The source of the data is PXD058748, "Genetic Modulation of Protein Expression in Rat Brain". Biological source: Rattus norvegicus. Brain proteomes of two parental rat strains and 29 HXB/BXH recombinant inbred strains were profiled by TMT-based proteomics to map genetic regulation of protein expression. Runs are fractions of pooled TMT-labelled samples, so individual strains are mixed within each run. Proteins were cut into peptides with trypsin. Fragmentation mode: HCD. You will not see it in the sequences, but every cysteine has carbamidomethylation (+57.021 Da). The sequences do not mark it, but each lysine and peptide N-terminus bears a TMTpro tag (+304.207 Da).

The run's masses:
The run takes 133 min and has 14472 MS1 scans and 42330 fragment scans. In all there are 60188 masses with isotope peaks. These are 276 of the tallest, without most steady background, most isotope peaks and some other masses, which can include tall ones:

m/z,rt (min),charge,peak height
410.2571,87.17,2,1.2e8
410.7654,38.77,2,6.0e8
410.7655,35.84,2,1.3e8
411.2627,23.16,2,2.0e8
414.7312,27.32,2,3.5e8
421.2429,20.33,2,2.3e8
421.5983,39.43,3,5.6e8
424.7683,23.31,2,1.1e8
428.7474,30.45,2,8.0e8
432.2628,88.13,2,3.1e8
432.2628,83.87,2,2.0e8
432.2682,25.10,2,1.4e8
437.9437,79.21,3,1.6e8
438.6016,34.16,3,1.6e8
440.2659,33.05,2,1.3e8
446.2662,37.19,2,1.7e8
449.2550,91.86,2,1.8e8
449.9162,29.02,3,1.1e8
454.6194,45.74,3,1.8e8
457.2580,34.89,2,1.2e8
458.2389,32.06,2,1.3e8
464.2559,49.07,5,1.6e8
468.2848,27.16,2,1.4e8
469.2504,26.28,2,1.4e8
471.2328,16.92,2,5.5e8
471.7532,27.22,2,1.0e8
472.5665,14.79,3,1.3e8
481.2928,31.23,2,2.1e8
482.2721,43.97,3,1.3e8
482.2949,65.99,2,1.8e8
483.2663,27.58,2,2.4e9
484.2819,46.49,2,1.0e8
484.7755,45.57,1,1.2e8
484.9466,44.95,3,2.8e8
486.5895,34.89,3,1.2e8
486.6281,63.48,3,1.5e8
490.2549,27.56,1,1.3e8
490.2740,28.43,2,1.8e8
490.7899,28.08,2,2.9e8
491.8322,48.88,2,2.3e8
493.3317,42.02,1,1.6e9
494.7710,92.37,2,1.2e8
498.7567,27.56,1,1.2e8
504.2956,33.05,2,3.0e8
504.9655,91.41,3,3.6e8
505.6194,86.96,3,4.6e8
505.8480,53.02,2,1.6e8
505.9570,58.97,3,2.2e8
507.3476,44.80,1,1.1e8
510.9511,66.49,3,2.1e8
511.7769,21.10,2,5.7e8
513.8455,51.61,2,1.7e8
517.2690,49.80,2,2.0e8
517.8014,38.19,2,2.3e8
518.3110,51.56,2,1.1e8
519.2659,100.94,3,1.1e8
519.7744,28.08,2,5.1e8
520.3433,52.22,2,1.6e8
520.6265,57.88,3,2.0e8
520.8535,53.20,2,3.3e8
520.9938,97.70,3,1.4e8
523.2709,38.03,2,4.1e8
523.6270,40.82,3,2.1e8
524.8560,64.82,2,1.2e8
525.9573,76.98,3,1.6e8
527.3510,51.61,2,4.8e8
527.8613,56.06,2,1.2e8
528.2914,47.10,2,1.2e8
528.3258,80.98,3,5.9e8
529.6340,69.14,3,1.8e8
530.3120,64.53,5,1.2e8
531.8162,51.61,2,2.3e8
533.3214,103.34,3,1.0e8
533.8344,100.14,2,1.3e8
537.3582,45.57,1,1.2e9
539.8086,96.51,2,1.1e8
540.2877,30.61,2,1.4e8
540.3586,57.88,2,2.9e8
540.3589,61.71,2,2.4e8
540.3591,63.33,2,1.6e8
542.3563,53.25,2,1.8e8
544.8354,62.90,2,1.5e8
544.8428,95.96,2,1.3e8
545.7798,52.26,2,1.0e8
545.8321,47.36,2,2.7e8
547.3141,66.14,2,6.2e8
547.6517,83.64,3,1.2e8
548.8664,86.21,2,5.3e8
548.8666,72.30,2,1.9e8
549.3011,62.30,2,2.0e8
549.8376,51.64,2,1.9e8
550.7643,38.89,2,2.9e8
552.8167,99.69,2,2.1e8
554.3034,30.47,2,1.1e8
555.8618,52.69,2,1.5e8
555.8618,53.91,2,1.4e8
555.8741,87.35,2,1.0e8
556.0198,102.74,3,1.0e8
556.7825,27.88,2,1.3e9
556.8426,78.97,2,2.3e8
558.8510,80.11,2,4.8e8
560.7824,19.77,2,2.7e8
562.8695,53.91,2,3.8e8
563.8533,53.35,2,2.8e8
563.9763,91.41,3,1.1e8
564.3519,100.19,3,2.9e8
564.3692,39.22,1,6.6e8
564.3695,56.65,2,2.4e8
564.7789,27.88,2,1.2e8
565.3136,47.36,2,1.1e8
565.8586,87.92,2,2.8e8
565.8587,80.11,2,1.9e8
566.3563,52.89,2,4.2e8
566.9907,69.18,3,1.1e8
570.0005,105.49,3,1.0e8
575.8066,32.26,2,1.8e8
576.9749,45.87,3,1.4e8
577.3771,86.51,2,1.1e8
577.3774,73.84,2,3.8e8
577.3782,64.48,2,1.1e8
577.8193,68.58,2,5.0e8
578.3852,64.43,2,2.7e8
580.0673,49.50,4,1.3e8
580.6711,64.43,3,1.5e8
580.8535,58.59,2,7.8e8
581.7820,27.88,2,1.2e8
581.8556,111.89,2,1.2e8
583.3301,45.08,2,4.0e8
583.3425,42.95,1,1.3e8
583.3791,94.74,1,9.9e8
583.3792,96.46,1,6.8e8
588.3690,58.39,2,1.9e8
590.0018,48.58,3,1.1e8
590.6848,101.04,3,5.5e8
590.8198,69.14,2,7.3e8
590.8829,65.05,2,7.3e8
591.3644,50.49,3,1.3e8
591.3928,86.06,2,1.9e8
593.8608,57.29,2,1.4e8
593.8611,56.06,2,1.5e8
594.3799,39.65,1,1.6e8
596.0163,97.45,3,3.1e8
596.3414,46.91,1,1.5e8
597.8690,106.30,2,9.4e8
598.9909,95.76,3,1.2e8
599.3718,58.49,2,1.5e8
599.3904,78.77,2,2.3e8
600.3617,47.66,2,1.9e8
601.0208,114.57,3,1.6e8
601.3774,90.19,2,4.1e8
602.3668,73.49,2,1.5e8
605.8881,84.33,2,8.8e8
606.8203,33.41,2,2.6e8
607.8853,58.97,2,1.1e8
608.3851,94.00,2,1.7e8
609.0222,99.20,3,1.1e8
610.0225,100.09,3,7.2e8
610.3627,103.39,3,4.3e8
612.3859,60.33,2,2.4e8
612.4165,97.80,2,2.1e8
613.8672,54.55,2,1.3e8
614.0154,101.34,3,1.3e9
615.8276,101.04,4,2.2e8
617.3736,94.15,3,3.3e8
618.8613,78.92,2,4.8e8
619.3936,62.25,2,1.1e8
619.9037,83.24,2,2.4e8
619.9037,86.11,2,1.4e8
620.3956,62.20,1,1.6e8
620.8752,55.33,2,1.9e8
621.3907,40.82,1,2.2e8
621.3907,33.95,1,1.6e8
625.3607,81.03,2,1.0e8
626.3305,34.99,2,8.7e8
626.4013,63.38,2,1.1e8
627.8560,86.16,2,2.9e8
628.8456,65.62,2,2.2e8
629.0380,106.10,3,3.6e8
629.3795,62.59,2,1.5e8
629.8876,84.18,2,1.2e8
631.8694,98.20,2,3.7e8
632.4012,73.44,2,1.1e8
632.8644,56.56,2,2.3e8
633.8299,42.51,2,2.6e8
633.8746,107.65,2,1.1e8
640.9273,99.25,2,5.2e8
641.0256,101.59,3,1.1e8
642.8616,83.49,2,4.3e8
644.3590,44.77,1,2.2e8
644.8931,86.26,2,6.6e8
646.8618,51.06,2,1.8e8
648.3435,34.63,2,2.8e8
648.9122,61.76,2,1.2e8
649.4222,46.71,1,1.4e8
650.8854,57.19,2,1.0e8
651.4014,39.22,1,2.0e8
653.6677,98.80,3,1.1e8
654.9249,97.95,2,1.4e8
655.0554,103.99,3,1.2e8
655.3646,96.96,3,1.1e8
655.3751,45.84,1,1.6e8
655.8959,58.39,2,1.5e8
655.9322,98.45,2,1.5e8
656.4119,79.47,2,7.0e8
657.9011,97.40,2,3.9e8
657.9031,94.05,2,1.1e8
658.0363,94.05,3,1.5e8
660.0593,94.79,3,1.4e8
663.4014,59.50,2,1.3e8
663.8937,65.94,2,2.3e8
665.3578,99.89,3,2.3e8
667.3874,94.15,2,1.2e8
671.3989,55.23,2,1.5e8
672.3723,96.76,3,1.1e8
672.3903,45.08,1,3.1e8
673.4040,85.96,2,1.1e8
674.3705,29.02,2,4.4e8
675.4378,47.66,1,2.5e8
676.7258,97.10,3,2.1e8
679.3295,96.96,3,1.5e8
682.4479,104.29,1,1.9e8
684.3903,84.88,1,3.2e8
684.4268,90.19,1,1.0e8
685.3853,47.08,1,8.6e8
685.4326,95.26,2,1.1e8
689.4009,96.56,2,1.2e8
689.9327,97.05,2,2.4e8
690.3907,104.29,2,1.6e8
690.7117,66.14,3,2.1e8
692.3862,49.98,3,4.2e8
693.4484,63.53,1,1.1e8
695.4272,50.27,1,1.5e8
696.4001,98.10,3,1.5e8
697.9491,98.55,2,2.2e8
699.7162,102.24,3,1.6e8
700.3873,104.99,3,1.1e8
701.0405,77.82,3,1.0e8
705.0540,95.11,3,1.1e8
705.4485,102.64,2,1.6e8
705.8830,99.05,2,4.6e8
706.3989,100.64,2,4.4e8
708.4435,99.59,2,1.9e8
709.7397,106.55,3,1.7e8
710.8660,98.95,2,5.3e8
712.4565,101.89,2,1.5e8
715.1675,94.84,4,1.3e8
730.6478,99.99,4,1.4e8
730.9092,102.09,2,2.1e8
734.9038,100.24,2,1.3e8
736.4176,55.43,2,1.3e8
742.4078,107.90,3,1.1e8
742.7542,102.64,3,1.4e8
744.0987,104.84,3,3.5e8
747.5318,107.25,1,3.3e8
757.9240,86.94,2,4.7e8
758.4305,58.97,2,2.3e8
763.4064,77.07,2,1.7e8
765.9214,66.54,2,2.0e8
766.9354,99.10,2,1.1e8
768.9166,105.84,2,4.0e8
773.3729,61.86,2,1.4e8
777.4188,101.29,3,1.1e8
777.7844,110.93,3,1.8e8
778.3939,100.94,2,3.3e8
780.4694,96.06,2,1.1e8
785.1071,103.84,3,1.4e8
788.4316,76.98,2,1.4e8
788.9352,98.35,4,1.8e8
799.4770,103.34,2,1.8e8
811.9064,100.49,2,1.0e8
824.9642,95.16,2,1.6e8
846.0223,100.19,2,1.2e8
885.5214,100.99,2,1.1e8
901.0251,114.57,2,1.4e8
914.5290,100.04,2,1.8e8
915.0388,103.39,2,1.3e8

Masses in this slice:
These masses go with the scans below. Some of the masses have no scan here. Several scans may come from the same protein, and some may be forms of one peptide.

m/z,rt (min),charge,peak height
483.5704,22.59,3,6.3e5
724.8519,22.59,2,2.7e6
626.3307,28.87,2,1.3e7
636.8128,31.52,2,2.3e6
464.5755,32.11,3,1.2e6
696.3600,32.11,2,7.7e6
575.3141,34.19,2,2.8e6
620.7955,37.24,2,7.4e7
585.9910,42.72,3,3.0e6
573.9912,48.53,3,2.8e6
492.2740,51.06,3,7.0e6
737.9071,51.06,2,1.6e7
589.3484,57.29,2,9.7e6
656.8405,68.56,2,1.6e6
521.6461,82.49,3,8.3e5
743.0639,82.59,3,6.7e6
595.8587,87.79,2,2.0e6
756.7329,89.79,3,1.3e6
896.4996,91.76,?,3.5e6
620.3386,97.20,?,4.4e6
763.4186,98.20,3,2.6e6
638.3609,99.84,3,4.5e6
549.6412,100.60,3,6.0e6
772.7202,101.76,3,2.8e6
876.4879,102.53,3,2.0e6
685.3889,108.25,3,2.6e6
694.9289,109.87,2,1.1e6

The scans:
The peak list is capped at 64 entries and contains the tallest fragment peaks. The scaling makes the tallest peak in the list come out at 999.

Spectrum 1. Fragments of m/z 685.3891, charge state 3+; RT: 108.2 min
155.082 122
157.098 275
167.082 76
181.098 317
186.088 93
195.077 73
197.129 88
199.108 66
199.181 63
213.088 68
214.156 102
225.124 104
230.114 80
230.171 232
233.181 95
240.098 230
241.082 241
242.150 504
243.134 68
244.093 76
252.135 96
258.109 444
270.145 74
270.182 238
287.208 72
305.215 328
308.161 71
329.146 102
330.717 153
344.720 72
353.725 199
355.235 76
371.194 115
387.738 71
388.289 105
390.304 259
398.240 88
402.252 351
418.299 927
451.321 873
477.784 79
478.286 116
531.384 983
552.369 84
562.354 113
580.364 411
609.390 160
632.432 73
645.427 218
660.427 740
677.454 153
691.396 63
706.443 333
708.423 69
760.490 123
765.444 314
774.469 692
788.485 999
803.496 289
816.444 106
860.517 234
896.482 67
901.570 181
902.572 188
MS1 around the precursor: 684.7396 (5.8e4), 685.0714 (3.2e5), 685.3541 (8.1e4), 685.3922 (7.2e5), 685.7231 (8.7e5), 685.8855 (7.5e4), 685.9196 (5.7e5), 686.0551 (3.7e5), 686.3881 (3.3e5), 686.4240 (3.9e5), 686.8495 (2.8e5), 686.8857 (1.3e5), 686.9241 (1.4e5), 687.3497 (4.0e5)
Best match: LLEQLQEMGQEK (0.99)
Protein: GRIP1-associated protein 1 (Gripap1, Q9JHZ4)
Matched peaks: 186.088 is internal-GQ | 214.156 is internal-QL-CO | 225.124 is internal-LE-H2O | 230.114 is internal-EQ-CO | 240.098 is internal-EQ-H2O | 242.150 is internal-QL | 243.134 is internal-LE | 258.109 is internal-EQ | 305.215 is whole tag | 371.194 is internal-LEQ | 390.304 is a1 | 418.299 is b1 | 451.321 is y1 | 531.384 is b2 | 562.354 is y2-H2O | 580.364 is y2 | 632.432 is a3 | 660.427 is b3 | 691.396 is y3-NH3 | 708.423 is y3 | 760.490 is a4 | 765.444 is y4 | 788.485 is b4 | 896.482 is y5 | 901.570 is b5 | 902.572 is b5+i

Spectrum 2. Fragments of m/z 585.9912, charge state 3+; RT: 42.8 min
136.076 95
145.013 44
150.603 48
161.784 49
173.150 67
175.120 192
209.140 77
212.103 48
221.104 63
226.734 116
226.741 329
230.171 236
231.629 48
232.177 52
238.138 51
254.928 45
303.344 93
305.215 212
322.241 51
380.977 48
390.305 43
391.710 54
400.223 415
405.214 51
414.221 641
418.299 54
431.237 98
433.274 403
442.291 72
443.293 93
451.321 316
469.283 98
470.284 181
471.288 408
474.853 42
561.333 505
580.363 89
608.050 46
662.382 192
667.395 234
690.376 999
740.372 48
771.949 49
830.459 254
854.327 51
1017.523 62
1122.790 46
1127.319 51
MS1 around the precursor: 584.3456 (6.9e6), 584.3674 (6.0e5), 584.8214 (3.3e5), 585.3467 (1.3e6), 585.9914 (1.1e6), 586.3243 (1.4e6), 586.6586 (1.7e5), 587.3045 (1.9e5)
Best match: QQEHVYSEK (0.99)
Protein: cGMP-dependent protein kinase 2 (Prkg2, Q64595)
Matched peaks: 136.076 is immonium Y | 305.215 is whole tag | 405.214 is b4-H2O²⁺ | 414.221 is b4²⁺ | 433.274 is b1 | 451.321 is y1 | 561.333 is b2 | 580.363 is y2 | 662.382 is a3 | 667.395 is y3 | 690.376 is b3 | 830.459 is y4

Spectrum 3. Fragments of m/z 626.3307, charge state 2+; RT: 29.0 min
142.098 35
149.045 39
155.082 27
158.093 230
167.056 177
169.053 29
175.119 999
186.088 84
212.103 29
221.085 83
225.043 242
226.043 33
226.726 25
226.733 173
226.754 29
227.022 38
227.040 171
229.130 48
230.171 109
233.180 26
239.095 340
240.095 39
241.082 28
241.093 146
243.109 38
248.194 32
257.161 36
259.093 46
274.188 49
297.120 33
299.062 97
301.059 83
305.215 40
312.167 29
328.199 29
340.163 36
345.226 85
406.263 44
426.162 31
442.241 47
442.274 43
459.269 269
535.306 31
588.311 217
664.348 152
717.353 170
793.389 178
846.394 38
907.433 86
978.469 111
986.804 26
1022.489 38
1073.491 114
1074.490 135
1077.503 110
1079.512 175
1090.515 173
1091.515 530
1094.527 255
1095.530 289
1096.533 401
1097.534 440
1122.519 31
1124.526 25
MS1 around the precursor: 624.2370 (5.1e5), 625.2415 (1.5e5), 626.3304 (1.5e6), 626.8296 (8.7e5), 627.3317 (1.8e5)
Best match: TEEENAVR (0.99)
Protein: Microtubule-associated protein 9 (Map9, D3ZAG3)
Matched peaks: 158.093 is y1-NH3 | 175.119 is y1 | 257.161 is y2-NH3 | 274.188 is y2 | 305.215 is whole tag | 328.199 is y3-NH3 | 345.226 is y3 | 406.263 is b1 | 442.241 is y4-NH3 | 459.269 is y4 | 535.306 is b2 | 588.311 is y5 | 664.348 is b3 | 717.353 is y6 | 793.389 is b4 | 846.394 is y7 | 907.433 is b5 | 978.469 is b6

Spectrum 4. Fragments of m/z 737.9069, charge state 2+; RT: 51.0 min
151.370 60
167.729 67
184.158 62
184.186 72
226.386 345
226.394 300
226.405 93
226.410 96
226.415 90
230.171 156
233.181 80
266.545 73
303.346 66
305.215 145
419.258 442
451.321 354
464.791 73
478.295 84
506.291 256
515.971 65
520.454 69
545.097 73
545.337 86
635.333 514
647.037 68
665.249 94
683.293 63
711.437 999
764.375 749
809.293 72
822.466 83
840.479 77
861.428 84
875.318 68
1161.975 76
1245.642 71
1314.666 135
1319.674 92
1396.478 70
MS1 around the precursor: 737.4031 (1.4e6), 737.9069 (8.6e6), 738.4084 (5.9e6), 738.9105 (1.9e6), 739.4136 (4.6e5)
Best match: NSEEPYK (0.98)
Protein: protein-tyrosine-phosphatase (Ptprd, A0ABK0LD14)
Matched peaks: 305.215 is whole tag | 419.258 is b1 | 451.321 is y1 | 478.295 is a2 | 506.291 is b2 | 635.333 is b3 | 711.437 is y3 | 764.375 is b4 | 822.466 is y4-H2O | 840.479 is y4 | 861.428 is b5

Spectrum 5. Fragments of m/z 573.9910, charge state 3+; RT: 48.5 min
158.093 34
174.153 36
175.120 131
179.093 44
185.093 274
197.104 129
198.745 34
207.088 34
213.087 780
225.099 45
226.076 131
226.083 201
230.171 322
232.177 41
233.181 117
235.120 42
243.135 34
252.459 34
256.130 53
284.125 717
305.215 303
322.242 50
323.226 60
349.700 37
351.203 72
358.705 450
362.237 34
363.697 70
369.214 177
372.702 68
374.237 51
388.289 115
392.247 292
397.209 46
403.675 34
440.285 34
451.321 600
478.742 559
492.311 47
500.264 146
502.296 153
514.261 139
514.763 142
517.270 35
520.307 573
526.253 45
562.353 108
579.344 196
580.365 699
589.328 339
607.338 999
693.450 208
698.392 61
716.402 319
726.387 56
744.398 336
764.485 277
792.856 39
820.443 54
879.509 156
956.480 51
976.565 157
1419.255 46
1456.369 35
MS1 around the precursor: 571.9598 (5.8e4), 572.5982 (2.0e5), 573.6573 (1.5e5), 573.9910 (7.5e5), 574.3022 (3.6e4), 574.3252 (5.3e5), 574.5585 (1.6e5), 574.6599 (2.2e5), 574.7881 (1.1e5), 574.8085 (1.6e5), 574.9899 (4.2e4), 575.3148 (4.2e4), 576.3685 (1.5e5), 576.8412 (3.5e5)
Best match: SQSHPDAIEK (0.99)
Protein: Stonin-2 (Ston2, D4AB66)
Matched peaks: 185.093 is internal-PD-CO | 197.104 is internal-SH-CO | 207.088 is internal-SH-H2O | 213.087 is internal-PD | 225.099 is internal-SH | 235.120 is internal-HP | 243.135 is internal-IE | 284.125 is internal-PDA | 305.215 is whole tag | 363.697 is b4-H2O²⁺ | 372.702 is b4²⁺ | 374.237 is y4-NH3²⁺ | 392.247 is b1 | 397.209 is internal-PDAI | 451.321 is y1 | 478.742 is b6²⁺ | 492.311 is a2 | 502.296 is b2-H2O | 514.261 is b7²⁺ | 514.763 is b7²⁺+i | 520.307 is b2 | 526.253 is internal-PDAIE | 562.353 is y2-H2O | 579.344 is a3 | 580.365 is y2 | 589.328 is b3-H2O | 607.338 is b3 | 693.450 is y3 | 716.402 is a4 | 726.387 is b4-H2O | 744.398 is b4 | 764.485 is y4 | 879.509 is y5 | 956.480 is b6 | 976.565 is y6

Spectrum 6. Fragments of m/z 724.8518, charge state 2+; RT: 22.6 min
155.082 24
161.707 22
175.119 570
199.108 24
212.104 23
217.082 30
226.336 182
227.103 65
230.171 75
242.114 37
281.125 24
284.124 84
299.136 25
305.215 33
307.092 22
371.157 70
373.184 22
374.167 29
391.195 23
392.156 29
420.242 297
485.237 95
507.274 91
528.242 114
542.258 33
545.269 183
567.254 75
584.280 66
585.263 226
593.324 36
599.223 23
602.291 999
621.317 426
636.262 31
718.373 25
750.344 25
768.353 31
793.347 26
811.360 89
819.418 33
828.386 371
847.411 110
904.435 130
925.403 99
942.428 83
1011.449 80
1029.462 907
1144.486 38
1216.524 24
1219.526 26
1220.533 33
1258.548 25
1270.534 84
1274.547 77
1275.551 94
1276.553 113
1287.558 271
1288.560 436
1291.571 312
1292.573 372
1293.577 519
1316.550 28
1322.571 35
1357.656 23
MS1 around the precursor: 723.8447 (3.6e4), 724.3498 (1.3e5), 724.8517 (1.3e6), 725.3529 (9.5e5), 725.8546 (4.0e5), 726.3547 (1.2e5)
Best match: DSNPEGPGSER (0.99)
Protein: U5 small nuclear ribonucleoprotein TSSC4 (Tssc4, Q5XIB1)
Matched peaks: 155.082 is internal-GP | 175.119 is y1 | 199.108 is internal-PE-CO | 212.104 is internal-NP | 217.082 is internal-SE | 227.103 is internal-PE | 242.114 is internal-PGS | 281.125 is internal-SNP-H2O | 284.124 is internal-PEG | 299.136 is internal-SNP | 305.215 is whole tag | 371.157 is internal-PGSE | 373.184 is y3-H2O | 374.167 is y3-NH3 | 391.195 is y3 | 420.242 is b1 | 507.274 is b2 | 528.242 is y5-NH3 | 545.269 is y5 | 584.280 is y6-H2O | 585.263 is y6-NH3 | 593.324 is a3 | 602.291 is y6 | 621.317 is b3 | 718.373 is b4 | 811.360 is y8-NH3 | 819.418 is a5 | 828.386 is y8 | 847.411 is b5 | 904.435 is b6 | 925.403 is y9-NH3 | 942.428 is y9 | 1011.449 is y10-H2O | 1029.462 is y10

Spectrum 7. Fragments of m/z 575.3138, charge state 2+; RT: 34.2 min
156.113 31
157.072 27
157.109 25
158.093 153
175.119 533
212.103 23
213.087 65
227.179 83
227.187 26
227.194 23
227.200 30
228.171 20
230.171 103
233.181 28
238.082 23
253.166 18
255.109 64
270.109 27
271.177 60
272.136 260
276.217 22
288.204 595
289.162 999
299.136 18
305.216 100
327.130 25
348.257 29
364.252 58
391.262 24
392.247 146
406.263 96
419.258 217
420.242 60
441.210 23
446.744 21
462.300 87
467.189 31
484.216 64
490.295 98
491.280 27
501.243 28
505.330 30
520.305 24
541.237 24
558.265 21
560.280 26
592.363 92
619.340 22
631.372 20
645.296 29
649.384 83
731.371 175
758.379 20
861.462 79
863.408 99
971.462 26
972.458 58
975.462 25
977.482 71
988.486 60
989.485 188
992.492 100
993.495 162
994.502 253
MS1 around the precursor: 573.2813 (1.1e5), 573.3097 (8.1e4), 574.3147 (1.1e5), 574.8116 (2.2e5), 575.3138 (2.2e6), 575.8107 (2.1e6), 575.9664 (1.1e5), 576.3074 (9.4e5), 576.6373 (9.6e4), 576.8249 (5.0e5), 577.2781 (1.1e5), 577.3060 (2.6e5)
Best match: SLSGPDNR (0.99)
Protein: EWS RNA-binding protein 1 (Ewsr1, A0A140UHY3)
Matched peaks: 157.109 is y1-H2O | 158.093 is y1-NH3 | 175.119 is y1 | 213.087 is internal-PD | 270.109 is internal-GPD | 272.136 is y2-NH3 | 289.162 is y2 | 305.216 is whole tag | 327.130 is internal-PDN | 364.252 is a1 | 392.247 is b1 | 484.216 is y4-NH3 | 501.243 is y4 | 505.330 is b2 | 541.237 is y5-NH3 | 558.265 is y5 | 592.363 is b3 | 631.372 is b4-H2O | 645.296 is y6 | 649.384 is b4 | 758.379 is y7 | 861.462 is b6

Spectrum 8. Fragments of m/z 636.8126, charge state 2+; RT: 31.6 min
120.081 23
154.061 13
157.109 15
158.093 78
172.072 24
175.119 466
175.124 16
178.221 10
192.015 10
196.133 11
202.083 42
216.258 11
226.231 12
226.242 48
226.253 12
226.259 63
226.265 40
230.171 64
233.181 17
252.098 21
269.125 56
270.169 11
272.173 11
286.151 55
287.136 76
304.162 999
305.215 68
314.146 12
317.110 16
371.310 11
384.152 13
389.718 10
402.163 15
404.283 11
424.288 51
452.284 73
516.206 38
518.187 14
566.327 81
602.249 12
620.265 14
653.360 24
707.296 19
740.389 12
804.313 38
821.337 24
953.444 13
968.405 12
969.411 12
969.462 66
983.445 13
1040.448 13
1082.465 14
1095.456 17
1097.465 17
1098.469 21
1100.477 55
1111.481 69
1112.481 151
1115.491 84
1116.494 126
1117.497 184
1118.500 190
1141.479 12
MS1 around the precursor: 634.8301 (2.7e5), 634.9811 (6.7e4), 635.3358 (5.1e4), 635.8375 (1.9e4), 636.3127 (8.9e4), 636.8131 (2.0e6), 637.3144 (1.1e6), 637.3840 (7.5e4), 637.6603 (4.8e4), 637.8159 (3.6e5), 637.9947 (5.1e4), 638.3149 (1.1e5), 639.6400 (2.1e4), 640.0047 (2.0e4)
Best match: FNSSNDER (0.99)
Protein: Transient receptor potential cation channel subfamily M member 3 (Trpm3, A0A8I6ALW5)
Matched peaks: 120.081 is immonium F | 157.109 is y1-H2O | 158.093 is y1-NH3 | 175.119 is y1 | 202.083 is internal-NS | 286.151 is y2-H2O | 287.136 is y2-NH3 | 304.162 is y2 | 305.215 is whole tag | 317.110 is internal-SND | 402.163 is y3-NH3 | 424.288 is a1 | 452.284 is b1 | 516.206 is y4-NH3 | 566.327 is b2 | 602.249 is y5-H2O | 620.265 is y5 | 653.360 is b3 | 707.296 is y6 | 740.389 is b4 | 804.313 is y7-NH3 | 821.337 is y7 | 969.462 is b6

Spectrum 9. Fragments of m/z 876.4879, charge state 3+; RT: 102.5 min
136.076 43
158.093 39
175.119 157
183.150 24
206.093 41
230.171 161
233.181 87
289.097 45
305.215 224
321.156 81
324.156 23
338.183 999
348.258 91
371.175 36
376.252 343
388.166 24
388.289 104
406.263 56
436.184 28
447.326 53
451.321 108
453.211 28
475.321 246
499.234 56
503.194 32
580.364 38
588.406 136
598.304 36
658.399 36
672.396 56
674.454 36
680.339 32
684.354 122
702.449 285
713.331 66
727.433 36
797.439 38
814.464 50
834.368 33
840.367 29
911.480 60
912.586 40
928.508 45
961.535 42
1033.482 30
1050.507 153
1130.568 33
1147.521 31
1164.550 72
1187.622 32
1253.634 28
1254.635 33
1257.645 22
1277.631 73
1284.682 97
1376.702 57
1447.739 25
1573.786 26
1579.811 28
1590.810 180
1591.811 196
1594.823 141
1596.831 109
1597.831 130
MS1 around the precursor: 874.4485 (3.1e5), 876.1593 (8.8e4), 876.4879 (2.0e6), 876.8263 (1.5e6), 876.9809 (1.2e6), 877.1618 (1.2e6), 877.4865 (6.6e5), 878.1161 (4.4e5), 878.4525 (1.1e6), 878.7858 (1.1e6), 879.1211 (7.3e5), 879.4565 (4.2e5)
Best match: TYDLNKPPEFSFEK (0.90)
Protein: cGMP-dependent protein kinase 2 (Prkg2, Q64595)
Matched peaks: 136.076 is immonium Y | 305.215 is whole tag | 406.263 is b1 | 451.321 is y1 | 580.364 is y2 | 672.396 is b6²⁺ | 684.354 is b3 | 727.433 is y3 | 797.439 is b4 | 814.464 is y4 | 911.480 is b5 | 961.535 is y5 | 1187.622 is y7 | 1284.682 is y8

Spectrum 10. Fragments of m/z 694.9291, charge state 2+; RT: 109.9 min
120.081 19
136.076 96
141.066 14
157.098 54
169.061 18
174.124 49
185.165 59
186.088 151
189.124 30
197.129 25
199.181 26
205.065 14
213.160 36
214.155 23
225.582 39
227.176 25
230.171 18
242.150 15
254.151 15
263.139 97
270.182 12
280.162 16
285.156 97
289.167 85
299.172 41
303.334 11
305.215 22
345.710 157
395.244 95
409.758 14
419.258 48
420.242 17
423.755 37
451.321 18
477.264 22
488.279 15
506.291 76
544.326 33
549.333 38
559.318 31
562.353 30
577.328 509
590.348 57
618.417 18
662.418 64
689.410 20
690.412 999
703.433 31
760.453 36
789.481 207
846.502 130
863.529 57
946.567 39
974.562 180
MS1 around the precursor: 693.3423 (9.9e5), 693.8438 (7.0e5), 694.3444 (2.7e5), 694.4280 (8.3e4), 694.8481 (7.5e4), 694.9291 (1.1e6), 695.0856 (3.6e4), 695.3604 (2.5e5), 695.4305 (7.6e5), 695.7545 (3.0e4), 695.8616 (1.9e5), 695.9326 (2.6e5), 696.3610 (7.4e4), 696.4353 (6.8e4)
Best match: NSALVGQLLVA (0.99)
Protein: D-ribitol-5-phosphate cytidylyltransferase (Crppa, Q5S6T3)
Matched peaks: 157.098 is internal-VG | 185.165 is internal-LV-CO | 186.088 is internal-GQ | 189.124 is y2 | 199.181 is internal-LL-CO | 213.160 is internal-LV | 214.155 is internal-QL-CO | 227.176 is internal-LL | 242.150 is internal-QL | 270.182 is internal-LVG | 285.156 is internal-VGQ | 299.172 is internal-GQL | 305.215 is whole tag | 419.258 is b1 | 488.279 is b2-H2O | 506.291 is b2 | 549.333 is a3 | 559.318 is b3-H2O | 577.328 is b3 | 662.418 is a4 | 690.412 is b4 | 789.481 is b5 | 846.502 is b6 | 946.567 is a7 | 974.562 is b7

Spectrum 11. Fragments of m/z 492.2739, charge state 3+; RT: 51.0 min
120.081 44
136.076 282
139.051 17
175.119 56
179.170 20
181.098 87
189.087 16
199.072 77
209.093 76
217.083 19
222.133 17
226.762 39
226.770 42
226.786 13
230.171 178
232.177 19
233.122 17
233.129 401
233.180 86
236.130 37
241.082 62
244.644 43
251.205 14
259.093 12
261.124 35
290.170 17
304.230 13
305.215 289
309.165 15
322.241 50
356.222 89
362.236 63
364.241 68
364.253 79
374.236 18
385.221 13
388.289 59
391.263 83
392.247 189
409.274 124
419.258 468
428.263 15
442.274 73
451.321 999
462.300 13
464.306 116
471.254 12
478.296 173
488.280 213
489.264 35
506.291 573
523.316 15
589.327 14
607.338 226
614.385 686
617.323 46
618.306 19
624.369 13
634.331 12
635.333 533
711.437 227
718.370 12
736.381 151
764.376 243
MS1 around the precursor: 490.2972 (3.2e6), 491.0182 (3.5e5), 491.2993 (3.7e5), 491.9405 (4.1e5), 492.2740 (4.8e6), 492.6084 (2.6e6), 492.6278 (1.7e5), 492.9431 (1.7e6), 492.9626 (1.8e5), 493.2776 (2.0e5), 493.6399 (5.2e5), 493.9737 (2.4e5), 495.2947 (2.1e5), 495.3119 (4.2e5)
The same neutral mass as scan 4, in a different charge state and at about the same time. Shared peaks include scan 4's b1, b2, b3, b4, y1 and y3.
Best match: NSEEPYK (0.98)
Protein: protein-tyrosine-phosphatase (Ptprd, A0ABK0LD14)
Matched peaks: 136.076 is immonium Y | 189.087 is internal-SE-CO | 199.072 is internal-SE-H2O | 217.083 is internal-SE | 233.129 is internal-PY-CO | 241.082 is internal-EE-H2O | 259.093 is internal-EE | 261.124 is internal-PY | 305.215 is whole tag | 356.222 is y3²⁺ | 391.263 is a1 | 419.258 is b1 | 451.321 is y1 | 478.296 is a2 | 488.280 is b2-H2O | 489.264 is b2-NH3 | 506.291 is b2 | 607.338 is a3 | 614.385 is y2 | 617.323 is b3-H2O | 618.306 is b3-NH3 | 635.333 is b3 | 711.437 is y3 | 736.381 is a4 | 764.376 is b4

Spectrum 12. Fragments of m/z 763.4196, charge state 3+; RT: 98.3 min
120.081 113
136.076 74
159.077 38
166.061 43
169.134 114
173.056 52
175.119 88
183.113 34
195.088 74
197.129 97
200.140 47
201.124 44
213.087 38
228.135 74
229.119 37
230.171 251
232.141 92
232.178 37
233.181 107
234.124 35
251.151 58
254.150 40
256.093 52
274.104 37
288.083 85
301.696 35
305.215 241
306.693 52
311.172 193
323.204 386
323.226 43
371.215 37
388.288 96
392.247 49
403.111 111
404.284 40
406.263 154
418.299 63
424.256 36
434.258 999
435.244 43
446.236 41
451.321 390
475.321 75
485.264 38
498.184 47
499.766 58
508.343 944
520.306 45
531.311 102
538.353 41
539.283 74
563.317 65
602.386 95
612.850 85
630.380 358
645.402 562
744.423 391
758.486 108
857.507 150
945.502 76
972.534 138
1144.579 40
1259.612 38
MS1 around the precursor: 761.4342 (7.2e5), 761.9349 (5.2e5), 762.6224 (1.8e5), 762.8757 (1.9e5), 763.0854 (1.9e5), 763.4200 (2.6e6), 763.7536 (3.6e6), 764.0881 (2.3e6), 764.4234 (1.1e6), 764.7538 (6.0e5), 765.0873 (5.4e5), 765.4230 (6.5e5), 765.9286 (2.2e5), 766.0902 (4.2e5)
Best match: EPVNLDGDDASLIHGK (0.99)
Protein: Sodium-dependent neutral amino acid transporter B(0)AT2 (Slc6a15, Q08469)
Matched peaks: 159.077 is internal-AS | 169.134 is internal-PV-CO | 173.056 is internal-DG | 183.113 is internal-SL-H2O | 195.088 is internal-HG | 197.129 is internal-PV | 200.140 is internal-NL-CO | 201.124 is internal-SL | 228.135 is internal-NL | 229.119 is internal-LD | 251.151 is internal-IH | 256.093 is internal-DAS-H2O | 274.104 is internal-DAS | 288.083 is internal-DGD | 305.215 is whole tag | 311.172 is internal-PVN | 323.204 is y3²⁺ | 403.111 is internal-DGDD | 406.263 is a1 | 424.256 is internal-PVNL | 434.258 is b1 | 451.321 is y1 | 508.343 is y2 | 531.311 is b2 | 539.283 is internal-PVNLD | 602.386 is a3 | 630.380 is b3 | 645.402 is y3 | 744.423 is b4 | 758.486 is y4 | 857.507 is b5 | 972.534 is b6 | 1144.579 is b8 | 1259.612 is b9

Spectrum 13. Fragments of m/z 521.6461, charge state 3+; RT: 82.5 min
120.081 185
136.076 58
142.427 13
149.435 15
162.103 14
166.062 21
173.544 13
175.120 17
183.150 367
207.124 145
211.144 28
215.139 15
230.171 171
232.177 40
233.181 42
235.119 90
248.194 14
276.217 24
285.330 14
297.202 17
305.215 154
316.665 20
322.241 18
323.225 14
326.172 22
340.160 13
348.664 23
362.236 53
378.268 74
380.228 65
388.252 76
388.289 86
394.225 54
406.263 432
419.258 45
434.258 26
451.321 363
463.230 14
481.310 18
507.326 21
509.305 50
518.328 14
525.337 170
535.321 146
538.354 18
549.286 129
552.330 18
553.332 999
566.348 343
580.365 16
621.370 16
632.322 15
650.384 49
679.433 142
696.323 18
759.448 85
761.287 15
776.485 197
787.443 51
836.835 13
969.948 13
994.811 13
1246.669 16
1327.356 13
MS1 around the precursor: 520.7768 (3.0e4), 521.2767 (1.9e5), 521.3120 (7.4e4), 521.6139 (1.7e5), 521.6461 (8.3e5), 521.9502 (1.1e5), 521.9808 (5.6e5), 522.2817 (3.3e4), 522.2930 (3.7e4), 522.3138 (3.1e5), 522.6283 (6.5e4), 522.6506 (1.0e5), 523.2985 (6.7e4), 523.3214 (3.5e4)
Best match: TFPHPIDK (0.99)
Protein: SOS Ras/Rho guanine nucleotide exchange factor 2 (Sos2, A0ABK0M1M3)
Matched peaks: 120.081 is immonium F | 183.150 is internal-PI-CO | 207.124 is internal-PH-CO | 211.144 is internal-PI | 235.119 is internal-PH | 305.215 is whole tag | 326.172 is internal-PID | 378.268 is a1 | 394.225 is b4²⁺ | 406.263 is b1 | 451.321 is y1 | 463.230 is internal-HPID | 525.337 is a2 | 535.321 is b2-H2O | 553.332 is b2 | 566.348 is y2 | 650.384 is b3 | 679.433 is y3 | 759.448 is a4 | 776.485 is y4 | 787.443 is b4

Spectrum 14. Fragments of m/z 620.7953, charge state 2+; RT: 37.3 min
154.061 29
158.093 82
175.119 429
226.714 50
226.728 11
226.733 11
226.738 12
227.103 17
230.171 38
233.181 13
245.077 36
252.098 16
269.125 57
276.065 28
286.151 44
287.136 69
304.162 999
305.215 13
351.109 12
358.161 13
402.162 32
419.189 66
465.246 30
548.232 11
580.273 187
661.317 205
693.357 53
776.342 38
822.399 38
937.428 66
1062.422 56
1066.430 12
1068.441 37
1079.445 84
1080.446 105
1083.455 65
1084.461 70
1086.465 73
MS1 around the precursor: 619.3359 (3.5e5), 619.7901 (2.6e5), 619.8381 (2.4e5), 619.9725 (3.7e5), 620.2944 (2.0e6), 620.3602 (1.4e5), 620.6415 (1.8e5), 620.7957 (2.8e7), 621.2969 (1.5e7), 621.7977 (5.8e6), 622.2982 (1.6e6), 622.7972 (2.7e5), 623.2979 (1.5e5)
Best match: CDLEDER (0.99)
Protein: GTP-binding protein Rab-3D (Rab3d, Q63942) (or a close relative)
Matched peaks: 158.093 is y1-NH3 | 175.119 is y1 | 245.077 is internal-ED | 286.151 is y2-H2O | 287.136 is y2-NH3 | 304.162 is y2 | 305.215 is whole tag | 358.161 is internal-DLE | 402.162 is y3-NH3 | 419.189 is y3 | 465.246 is b1 | 548.232 is y4 | 580.273 is b2 | 661.317 is y5 | 693.357 is b3 | 776.342 is y6 | 822.399 is b4 | 937.428 is b5

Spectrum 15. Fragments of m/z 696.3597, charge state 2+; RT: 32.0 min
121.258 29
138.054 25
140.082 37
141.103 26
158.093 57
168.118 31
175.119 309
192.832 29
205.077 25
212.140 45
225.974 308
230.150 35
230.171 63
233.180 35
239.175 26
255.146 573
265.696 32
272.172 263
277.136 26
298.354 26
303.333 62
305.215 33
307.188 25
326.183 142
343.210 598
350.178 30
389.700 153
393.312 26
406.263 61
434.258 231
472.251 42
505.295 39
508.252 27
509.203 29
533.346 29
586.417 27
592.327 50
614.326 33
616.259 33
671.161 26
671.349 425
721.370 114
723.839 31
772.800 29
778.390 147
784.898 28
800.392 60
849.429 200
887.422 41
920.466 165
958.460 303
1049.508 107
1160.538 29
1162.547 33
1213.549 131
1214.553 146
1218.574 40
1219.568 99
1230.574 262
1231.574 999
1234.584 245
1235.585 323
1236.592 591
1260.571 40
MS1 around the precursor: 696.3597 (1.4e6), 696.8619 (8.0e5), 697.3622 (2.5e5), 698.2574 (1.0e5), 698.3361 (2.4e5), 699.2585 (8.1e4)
Best match: EASEGAAEAPR (0.99)
Protein: Chloride intracellular channel protein 6 (Clic6, Q811Q2)
Matched peaks: 158.093 is y1-NH3 | 175.119 is y1 | 255.146 is y2-NH3 | 272.172 is y2 | 305.215 is whole tag | 326.183 is y3-NH3 | 343.210 is y3 | 406.263 is a1 | 434.258 is b1 | 472.251 is y4 | 505.295 is b2 | 592.327 is b3 | 614.326 is y6 | 671.349 is y7 | 721.370 is b4 | 778.390 is b5 | 800.392 is y8 | 849.429 is b6 | 887.422 is y9 | 920.466 is b7 | 958.460 is y10 | 1049.508 is b8

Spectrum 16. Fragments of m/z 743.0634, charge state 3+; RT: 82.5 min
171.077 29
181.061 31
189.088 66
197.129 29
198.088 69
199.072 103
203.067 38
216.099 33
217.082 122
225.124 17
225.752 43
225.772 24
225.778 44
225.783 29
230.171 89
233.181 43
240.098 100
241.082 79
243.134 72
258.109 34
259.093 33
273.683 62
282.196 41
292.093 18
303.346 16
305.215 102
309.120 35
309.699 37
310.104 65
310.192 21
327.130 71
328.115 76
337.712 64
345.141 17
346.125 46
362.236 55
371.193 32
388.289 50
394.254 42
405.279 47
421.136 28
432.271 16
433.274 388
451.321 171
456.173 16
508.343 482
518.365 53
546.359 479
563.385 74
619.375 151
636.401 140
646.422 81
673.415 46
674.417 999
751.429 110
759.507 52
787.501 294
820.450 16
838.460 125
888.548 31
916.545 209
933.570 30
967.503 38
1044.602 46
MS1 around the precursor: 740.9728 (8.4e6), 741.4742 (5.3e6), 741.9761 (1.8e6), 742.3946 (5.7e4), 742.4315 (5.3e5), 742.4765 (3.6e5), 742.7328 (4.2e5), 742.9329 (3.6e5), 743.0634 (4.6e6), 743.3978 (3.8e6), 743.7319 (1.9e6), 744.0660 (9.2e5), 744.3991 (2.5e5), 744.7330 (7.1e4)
Best match: GALQIEQSEESDQGK (0.99)
Protein: protein-tyrosine-phosphatase (Ptprd, A0ABK0LD14)
Matched peaks: 189.088 is internal-SE-CO | 198.088 is internal-QS-H2O | 199.072 is internal-SE-H2O | 203.067 is internal-SD | 216.099 is internal-QS | 217.082 is internal-SE | 225.124 is internal-IE-H2O | 240.098 is internal-EQ-H2O | 241.082 is internal-EE-H2O | 243.134 is internal-IE | 258.109 is internal-EQ | 259.093 is internal-EE | 305.215 is whole tag | 310.192 is y3-NH3²⁺ | 327.130 is internal-EQS-H2O | 328.115 is internal-SEE-H2O | 345.141 is internal-EQS | 346.125 is internal-SEE | 362.236 is b1 | 371.193 is internal-QIE | 405.279 is a2 | 433.274 is b2 | 451.321 is y1 | 508.343 is y2 | 518.365 is a3 | 546.359 is b3 | 619.375 is y3-NH3 | 636.401 is y3 | 646.422 is a4 | 674.417 is b4 | 751.429 is y4 | 759.507 is a5 | 787.501 is b5 | 820.450 is y5-H2O | 838.460 is y5 | 888.548 is a6 | 916.545 is b6 | 967.503 is y6 | 1044.602 is b7

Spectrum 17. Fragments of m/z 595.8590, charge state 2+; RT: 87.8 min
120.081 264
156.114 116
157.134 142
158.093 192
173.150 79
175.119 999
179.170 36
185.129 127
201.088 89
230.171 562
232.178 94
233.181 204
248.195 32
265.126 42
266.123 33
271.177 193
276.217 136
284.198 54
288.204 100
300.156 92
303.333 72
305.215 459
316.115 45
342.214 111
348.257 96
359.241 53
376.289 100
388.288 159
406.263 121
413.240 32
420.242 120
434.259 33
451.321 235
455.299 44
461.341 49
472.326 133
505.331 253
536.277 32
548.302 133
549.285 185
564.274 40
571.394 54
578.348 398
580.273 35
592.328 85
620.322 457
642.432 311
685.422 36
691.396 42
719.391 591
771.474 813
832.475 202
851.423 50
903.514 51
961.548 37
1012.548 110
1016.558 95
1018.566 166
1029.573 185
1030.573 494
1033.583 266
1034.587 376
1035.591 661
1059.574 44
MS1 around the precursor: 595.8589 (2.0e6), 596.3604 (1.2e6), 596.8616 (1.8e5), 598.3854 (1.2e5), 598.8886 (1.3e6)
Best match: DEAVLALR (0.99)
Protein: Stalled ribosome sensor GCN1 (Gcn1, F1LRI5)
Matched peaks: 157.134 is internal-LA-CO | 158.093 is y1-NH3 | 175.119 is y1 | 185.129 is internal-LA | 201.088 is internal-EA | 271.177 is y2-NH3 | 284.198 is internal-AVL | 288.204 is y2 | 300.156 is internal-EAV | 305.215 is whole tag | 342.214 is y3-NH3 | 359.241 is y3 | 413.240 is internal-EAVL | 420.242 is b1 | 455.299 is y4-NH3 | 472.326 is y4 | 549.285 is b2 | 571.394 is y5 | 592.328 is a3 | 620.322 is b3 | 642.432 is y6 | 691.396 is a4 | 719.391 is b4 | 771.474 is y7 | 832.475 is b5 | 903.514 is b6

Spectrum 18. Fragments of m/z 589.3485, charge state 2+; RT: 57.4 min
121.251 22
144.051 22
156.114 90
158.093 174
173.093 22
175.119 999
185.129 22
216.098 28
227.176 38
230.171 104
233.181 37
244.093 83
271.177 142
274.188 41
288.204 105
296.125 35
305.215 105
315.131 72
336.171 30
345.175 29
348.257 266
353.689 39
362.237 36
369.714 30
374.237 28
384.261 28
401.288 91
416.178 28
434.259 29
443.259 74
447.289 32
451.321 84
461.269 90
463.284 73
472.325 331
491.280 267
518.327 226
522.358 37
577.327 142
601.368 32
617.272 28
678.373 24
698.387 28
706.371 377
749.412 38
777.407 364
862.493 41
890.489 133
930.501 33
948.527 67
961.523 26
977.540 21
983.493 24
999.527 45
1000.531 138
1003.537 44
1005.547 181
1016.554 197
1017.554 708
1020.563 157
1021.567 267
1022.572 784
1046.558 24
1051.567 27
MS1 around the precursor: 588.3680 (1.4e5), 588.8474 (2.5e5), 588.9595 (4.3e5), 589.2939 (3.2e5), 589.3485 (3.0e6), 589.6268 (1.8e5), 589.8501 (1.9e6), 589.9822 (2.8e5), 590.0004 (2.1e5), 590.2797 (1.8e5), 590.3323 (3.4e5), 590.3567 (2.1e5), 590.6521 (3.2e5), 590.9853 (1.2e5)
Best match: GTNEALLR (0.99)
Protein: Peripherin (Prph, P21807)
Matched peaks: 158.093 is y1-NH3 | 175.119 is y1 | 271.177 is y2-NH3 | 288.204 is y2 | 305.215 is whole tag | 315.131 is internal-NEA | 362.237 is b1 | 384.261 is y3-NH3 | 401.288 is y3 | 416.178 is internal-TNEA | 463.284 is b2 | 472.325 is y4 | 577.327 is b3 | 601.368 is y5 | 678.373 is a4 | 698.387 is y6-NH3 | 706.371 is b4 | 749.412 is a5 | 777.407 is b5 | 862.493 is a6 | 890.489 is b6

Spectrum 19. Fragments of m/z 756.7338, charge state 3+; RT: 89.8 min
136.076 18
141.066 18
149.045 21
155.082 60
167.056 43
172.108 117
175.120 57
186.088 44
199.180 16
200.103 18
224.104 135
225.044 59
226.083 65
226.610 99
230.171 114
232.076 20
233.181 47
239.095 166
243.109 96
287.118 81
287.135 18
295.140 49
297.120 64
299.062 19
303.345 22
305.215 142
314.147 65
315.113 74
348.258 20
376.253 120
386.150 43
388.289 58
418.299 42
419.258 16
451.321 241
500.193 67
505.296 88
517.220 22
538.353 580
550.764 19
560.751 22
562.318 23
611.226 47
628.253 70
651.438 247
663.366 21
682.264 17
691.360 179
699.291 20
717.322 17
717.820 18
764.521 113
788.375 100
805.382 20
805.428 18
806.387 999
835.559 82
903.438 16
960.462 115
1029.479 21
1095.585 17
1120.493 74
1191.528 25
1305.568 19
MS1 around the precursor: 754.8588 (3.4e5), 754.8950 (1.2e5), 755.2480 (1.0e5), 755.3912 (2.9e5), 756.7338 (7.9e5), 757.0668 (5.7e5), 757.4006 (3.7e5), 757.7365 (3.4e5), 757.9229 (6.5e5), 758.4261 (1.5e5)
Best match: AEGEDPGCANQALISK (0.99)
Protein: Rho GTPase activating protein 23 (Arhgap23, F1M2D4)
Matched peaks: 155.082 is internal-PG | 172.108 is internal-QA-CO | 186.088 is internal-AN | 200.103 is internal-QA | 232.076 is internal-CA | 243.109 is internal-NQ | 305.215 is whole tag | 314.147 is internal-ANQ | 315.113 is internal-PGC | 348.258 is a1 | 376.253 is b1 | 386.150 is internal-PGCA | 451.321 is y1 | 500.193 is internal-PGCAN | 505.296 is b2 | 538.353 is y2 | 562.318 is b3 | 628.253 is internal-PGCANQ | 651.438 is y3 | 663.366 is a4 | 691.360 is b4 | 764.521 is y4 | 788.375 is b5-H2O | 806.387 is b5 | 835.559 is y5 | 903.438 is b6 | 960.462 is b7 | 1120.493 is b8 | 1191.528 is b9 | 1305.568 is b10

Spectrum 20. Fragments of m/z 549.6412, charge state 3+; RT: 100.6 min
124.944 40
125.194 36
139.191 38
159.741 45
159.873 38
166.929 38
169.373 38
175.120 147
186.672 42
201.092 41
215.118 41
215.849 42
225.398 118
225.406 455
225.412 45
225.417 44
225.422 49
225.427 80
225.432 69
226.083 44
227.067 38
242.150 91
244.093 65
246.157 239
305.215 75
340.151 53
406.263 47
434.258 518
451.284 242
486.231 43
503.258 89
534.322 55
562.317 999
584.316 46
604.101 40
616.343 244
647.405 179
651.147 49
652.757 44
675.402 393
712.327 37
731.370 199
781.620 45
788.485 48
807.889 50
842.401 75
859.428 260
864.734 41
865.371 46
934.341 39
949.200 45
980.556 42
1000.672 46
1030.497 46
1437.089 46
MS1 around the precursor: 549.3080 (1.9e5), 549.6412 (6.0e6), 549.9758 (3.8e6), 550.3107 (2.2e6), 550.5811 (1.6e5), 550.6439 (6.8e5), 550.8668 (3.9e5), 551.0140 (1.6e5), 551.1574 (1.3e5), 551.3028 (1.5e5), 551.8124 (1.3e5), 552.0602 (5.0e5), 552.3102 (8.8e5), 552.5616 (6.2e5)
Best match: EQLIQDLQEAR (0.99)
Protein: GRIP1-associated protein 1 (Gripap1, Q9JHZ4)
Matched peaks: 175.120 is y1 | 242.150 is internal-QL | 244.093 is internal-QD | 246.157 is y2 | 305.215 is whole tag | 406.263 is a1 | 434.258 is b1 | 486.231 is y4-NH3 | 503.258 is y4 | 534.322 is a2 | 562.317 is b2 | 616.343 is y5 | 647.405 is a3 | 675.402 is b3 | 731.370 is y6 | 788.485 is b4 | 842.401 is y7-NH3 | 859.428 is y7

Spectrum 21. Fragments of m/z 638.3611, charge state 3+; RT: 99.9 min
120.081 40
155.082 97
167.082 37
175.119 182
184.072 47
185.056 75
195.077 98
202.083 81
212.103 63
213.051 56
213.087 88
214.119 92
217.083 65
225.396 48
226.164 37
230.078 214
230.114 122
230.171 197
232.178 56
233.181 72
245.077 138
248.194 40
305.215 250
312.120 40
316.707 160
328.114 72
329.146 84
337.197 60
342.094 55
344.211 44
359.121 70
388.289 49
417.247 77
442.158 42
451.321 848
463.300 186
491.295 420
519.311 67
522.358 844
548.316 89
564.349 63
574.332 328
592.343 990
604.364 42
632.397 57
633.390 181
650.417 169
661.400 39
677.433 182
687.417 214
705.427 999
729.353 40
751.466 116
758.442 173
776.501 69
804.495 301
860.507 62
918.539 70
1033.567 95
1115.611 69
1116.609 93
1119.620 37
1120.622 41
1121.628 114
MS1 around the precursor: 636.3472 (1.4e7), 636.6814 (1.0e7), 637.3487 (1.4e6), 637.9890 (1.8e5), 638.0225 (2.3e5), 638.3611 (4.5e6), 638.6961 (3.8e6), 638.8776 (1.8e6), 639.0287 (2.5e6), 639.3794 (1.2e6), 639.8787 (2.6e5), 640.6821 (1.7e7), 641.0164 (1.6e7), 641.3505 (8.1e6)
Best match: WTLVNDETQAK (0.99)
Protein: Serine/threonine-protein kinase mTOR (Mtor, P42346)
Matched peaks: 202.083 is internal-ND-CO | 212.103 is internal-TQ-H2O | 214.119 is internal-VN | 217.083 is internal-DE-CO | 226.164 is y1²⁺ | 230.078 is internal-ND | 230.114 is internal-TQ | 245.077 is internal-DE | 305.215 is whole tag | 329.146 is internal-VND | 359.121 is internal-NDE | 451.321 is y1 | 463.300 is a1 | 491.295 is b1 | 522.358 is y2 | 564.349 is a2 | 574.332 is b2-H2O | 592.343 is b2 | 633.390 is y3-NH3 | 650.417 is y3 | 677.433 is a3 | 687.417 is b3-H2O | 705.427 is b3 | 751.466 is y4 | 776.501 is a4 | 804.495 is b4 | 918.539 is b5 | 1033.567 is b6

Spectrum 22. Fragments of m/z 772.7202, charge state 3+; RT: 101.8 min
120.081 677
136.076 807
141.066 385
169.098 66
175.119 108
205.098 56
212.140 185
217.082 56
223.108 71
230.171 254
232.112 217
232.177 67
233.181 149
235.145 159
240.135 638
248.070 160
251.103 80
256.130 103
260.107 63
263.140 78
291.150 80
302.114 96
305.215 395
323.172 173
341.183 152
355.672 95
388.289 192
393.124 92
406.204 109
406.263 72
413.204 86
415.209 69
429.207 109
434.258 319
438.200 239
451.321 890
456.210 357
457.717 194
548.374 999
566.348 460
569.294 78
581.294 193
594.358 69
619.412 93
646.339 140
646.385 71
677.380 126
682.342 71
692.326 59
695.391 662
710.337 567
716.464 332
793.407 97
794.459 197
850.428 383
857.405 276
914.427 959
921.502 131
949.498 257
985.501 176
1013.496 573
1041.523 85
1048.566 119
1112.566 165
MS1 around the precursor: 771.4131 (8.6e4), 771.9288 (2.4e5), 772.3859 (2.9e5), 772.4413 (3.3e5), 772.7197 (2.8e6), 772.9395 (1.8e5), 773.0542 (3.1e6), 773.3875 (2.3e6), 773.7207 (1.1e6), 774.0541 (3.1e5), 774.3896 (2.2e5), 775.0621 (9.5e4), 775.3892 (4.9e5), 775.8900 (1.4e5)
Best match: EM(ox)EFGVVYSCVEDK (0.99)
Protein: Inositol monophosphatase 1 (Impa1, P97697)
Matched peaks: 120.081 is immonium F | 136.076 is immonium Y | 205.098 is internal-FG | 223.108 is internal-YS-CO | 232.112 is internal-CV-CO | 235.145 is internal-VY-CO | 248.070 is internal-SC | 251.103 is internal-YS | 260.107 is internal-CV | 263.140 is internal-VY | 305.215 is whole tag | 406.263 is a1 | 434.258 is b1 | 451.321 is y1 | 566.348 is y2 | 581.294 is b2 | 646.339 is b3-CH4SO | 677.380 is y3-H2O | 682.342 is a3 | 692.326 is b3-H2O | 695.391 is y3 | 710.337 is b3 | 793.407 is b4-CH4SO | 794.459 is y4 | 850.428 is b5-CH4SO | 857.405 is b4 | 914.427 is b5 | 949.498 is b6-CH4SO | 985.501 is a6 | 1013.496 is b6 | 1041.523 is y6 | 1048.566 is b7-CH4SO | 1112.566 is b7

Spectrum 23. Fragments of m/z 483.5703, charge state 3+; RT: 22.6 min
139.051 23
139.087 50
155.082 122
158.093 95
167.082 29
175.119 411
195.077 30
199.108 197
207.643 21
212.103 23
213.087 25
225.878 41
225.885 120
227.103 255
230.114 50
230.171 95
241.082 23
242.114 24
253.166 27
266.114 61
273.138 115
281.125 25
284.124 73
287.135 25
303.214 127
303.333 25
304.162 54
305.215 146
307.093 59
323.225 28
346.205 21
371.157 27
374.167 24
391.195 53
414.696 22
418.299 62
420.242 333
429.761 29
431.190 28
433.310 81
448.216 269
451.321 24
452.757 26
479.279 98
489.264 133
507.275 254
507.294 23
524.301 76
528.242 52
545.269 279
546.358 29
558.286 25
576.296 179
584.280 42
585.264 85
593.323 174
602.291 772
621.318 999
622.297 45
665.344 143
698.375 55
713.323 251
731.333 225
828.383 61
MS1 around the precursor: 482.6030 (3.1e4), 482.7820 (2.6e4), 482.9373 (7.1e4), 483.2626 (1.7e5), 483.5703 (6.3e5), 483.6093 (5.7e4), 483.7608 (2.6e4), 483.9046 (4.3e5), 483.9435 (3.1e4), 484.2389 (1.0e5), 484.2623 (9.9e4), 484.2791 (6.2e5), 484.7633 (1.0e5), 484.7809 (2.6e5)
Same neutral mass as scan 6, in a different charge state and at about the same time. The peaks in common include scan 6's b1, b2, b3, y1, y3, y5, y6 and y8.
Best match: DSNPEGPGSER (0.99)
Protein: U5 small nuclear ribonucleoprotein TSSC4 (Tssc4, Q5XIB1)
Matched peaks: 155.082 is internal-GP | 158.093 is y1-NH3 | 175.119 is y1 | 199.108 is internal-PE-CO | 212.103 is internal-NP | 227.103 is internal-PE | 242.114 is internal-PGS | 266.114 is internal-PEG-H2O | 273.138 is y5²⁺ | 284.124 is internal-PEG | 287.135 is y2-NH3 | 304.162 is y2 | 305.215 is whole tag | 371.157 is internal-PGSE | 374.167 is y3-NH3 | 391.195 is y3 | 414.696 is y8²⁺ | 420.242 is b1 | 431.190 is y4-NH3 | 448.216 is y4 | 479.279 is a2 | 489.264 is b2-H2O | 507.275 is b2 | 528.242 is y5-NH3 | 545.269 is y5 | 584.280 is y6-H2O | 585.264 is y6-NH3 | 593.323 is a3 | 602.291 is y6 | 621.318 is b3 | 713.323 is y7-H2O | 731.333 is y7 | 828.383 is y8

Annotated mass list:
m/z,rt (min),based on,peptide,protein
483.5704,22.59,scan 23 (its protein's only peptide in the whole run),DSNPEGPGSER,Tssc4 (rests on one peptide)
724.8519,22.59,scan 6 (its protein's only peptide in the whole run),DSNPEGPGSER,Tssc4 (rests on one peptide)
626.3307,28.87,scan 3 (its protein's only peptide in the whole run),TEEENAVR,Map9 (rests on one peptide)
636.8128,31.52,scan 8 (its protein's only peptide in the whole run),FNSSNDER,Trpm3 (rests on one peptide)
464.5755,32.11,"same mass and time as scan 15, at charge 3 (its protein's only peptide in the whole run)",EASEGAAEAPR,Clic6 (rests on one peptide)
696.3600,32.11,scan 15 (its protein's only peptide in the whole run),EASEGAAEAPR,Clic6 (rests on one peptide)
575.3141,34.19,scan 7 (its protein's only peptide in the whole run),SLSGPDNR,Ewsr1 (rests on one peptide)
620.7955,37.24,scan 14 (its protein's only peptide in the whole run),CDLEDER,Rab3d (or a close relative) (rests on one peptide)
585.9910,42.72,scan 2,QQEHVYSEK,Prkg2
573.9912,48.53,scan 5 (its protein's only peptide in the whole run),SQSHPDAIEK,Ston2 (rests on one peptide)
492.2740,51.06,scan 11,NSEEPYK,Ptprd
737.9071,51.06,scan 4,NSEEPYK,Ptprd
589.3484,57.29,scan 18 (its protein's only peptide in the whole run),GTNEALLR,Prph (rests on one peptide)
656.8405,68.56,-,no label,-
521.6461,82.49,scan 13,TFPHPIDK,Sos2
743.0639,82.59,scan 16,GALQIEQSEESDQGK,Ptprd
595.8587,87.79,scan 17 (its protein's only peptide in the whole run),DEAVLALR,Gcn1 (rests on one peptide)
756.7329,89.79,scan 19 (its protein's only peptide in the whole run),AEGEDPGCANQALISK,Arhgap23 (rests on one peptide)
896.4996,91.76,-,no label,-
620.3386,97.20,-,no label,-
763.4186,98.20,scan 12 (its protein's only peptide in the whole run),EPVNLDGDDASLIHGK,Slc6a15 (rests on one peptide)
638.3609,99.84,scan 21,WTLVNDETQAK,Mtor
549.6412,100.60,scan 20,EQLIQDLQEAR,Gripap1
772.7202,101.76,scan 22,EM(ox)EFGVVYSCVEDK,Impa1
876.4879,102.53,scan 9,TYDLNKPPEFSFEK,Prkg2
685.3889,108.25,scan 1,LLEQLQEMGQEK,Gripap1
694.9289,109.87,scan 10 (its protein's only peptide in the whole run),NSALVGQLLVA,Crppa (rests on one peptide)

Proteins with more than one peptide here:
- Scans 1 and 20: 2 peptides of GRIP1-associated protein 1 (Gripap1, Q9JHZ4). These scans cover residues 397-419 of its 837 residues.
- Scans 2 and 9: 2 peptides of cGMP-dependent protein kinase 2 (Prkg2, Q64595). These scans cover residues 133-146 and 494-502 of its 762 residues.
- Scans 4, 11 and 16: 2 peptides of protein-tyrosine-phosphatase (Ptprd, A0ABK0LD14). These scans cover residues 194-208 and 365-371 of its 1929 residues.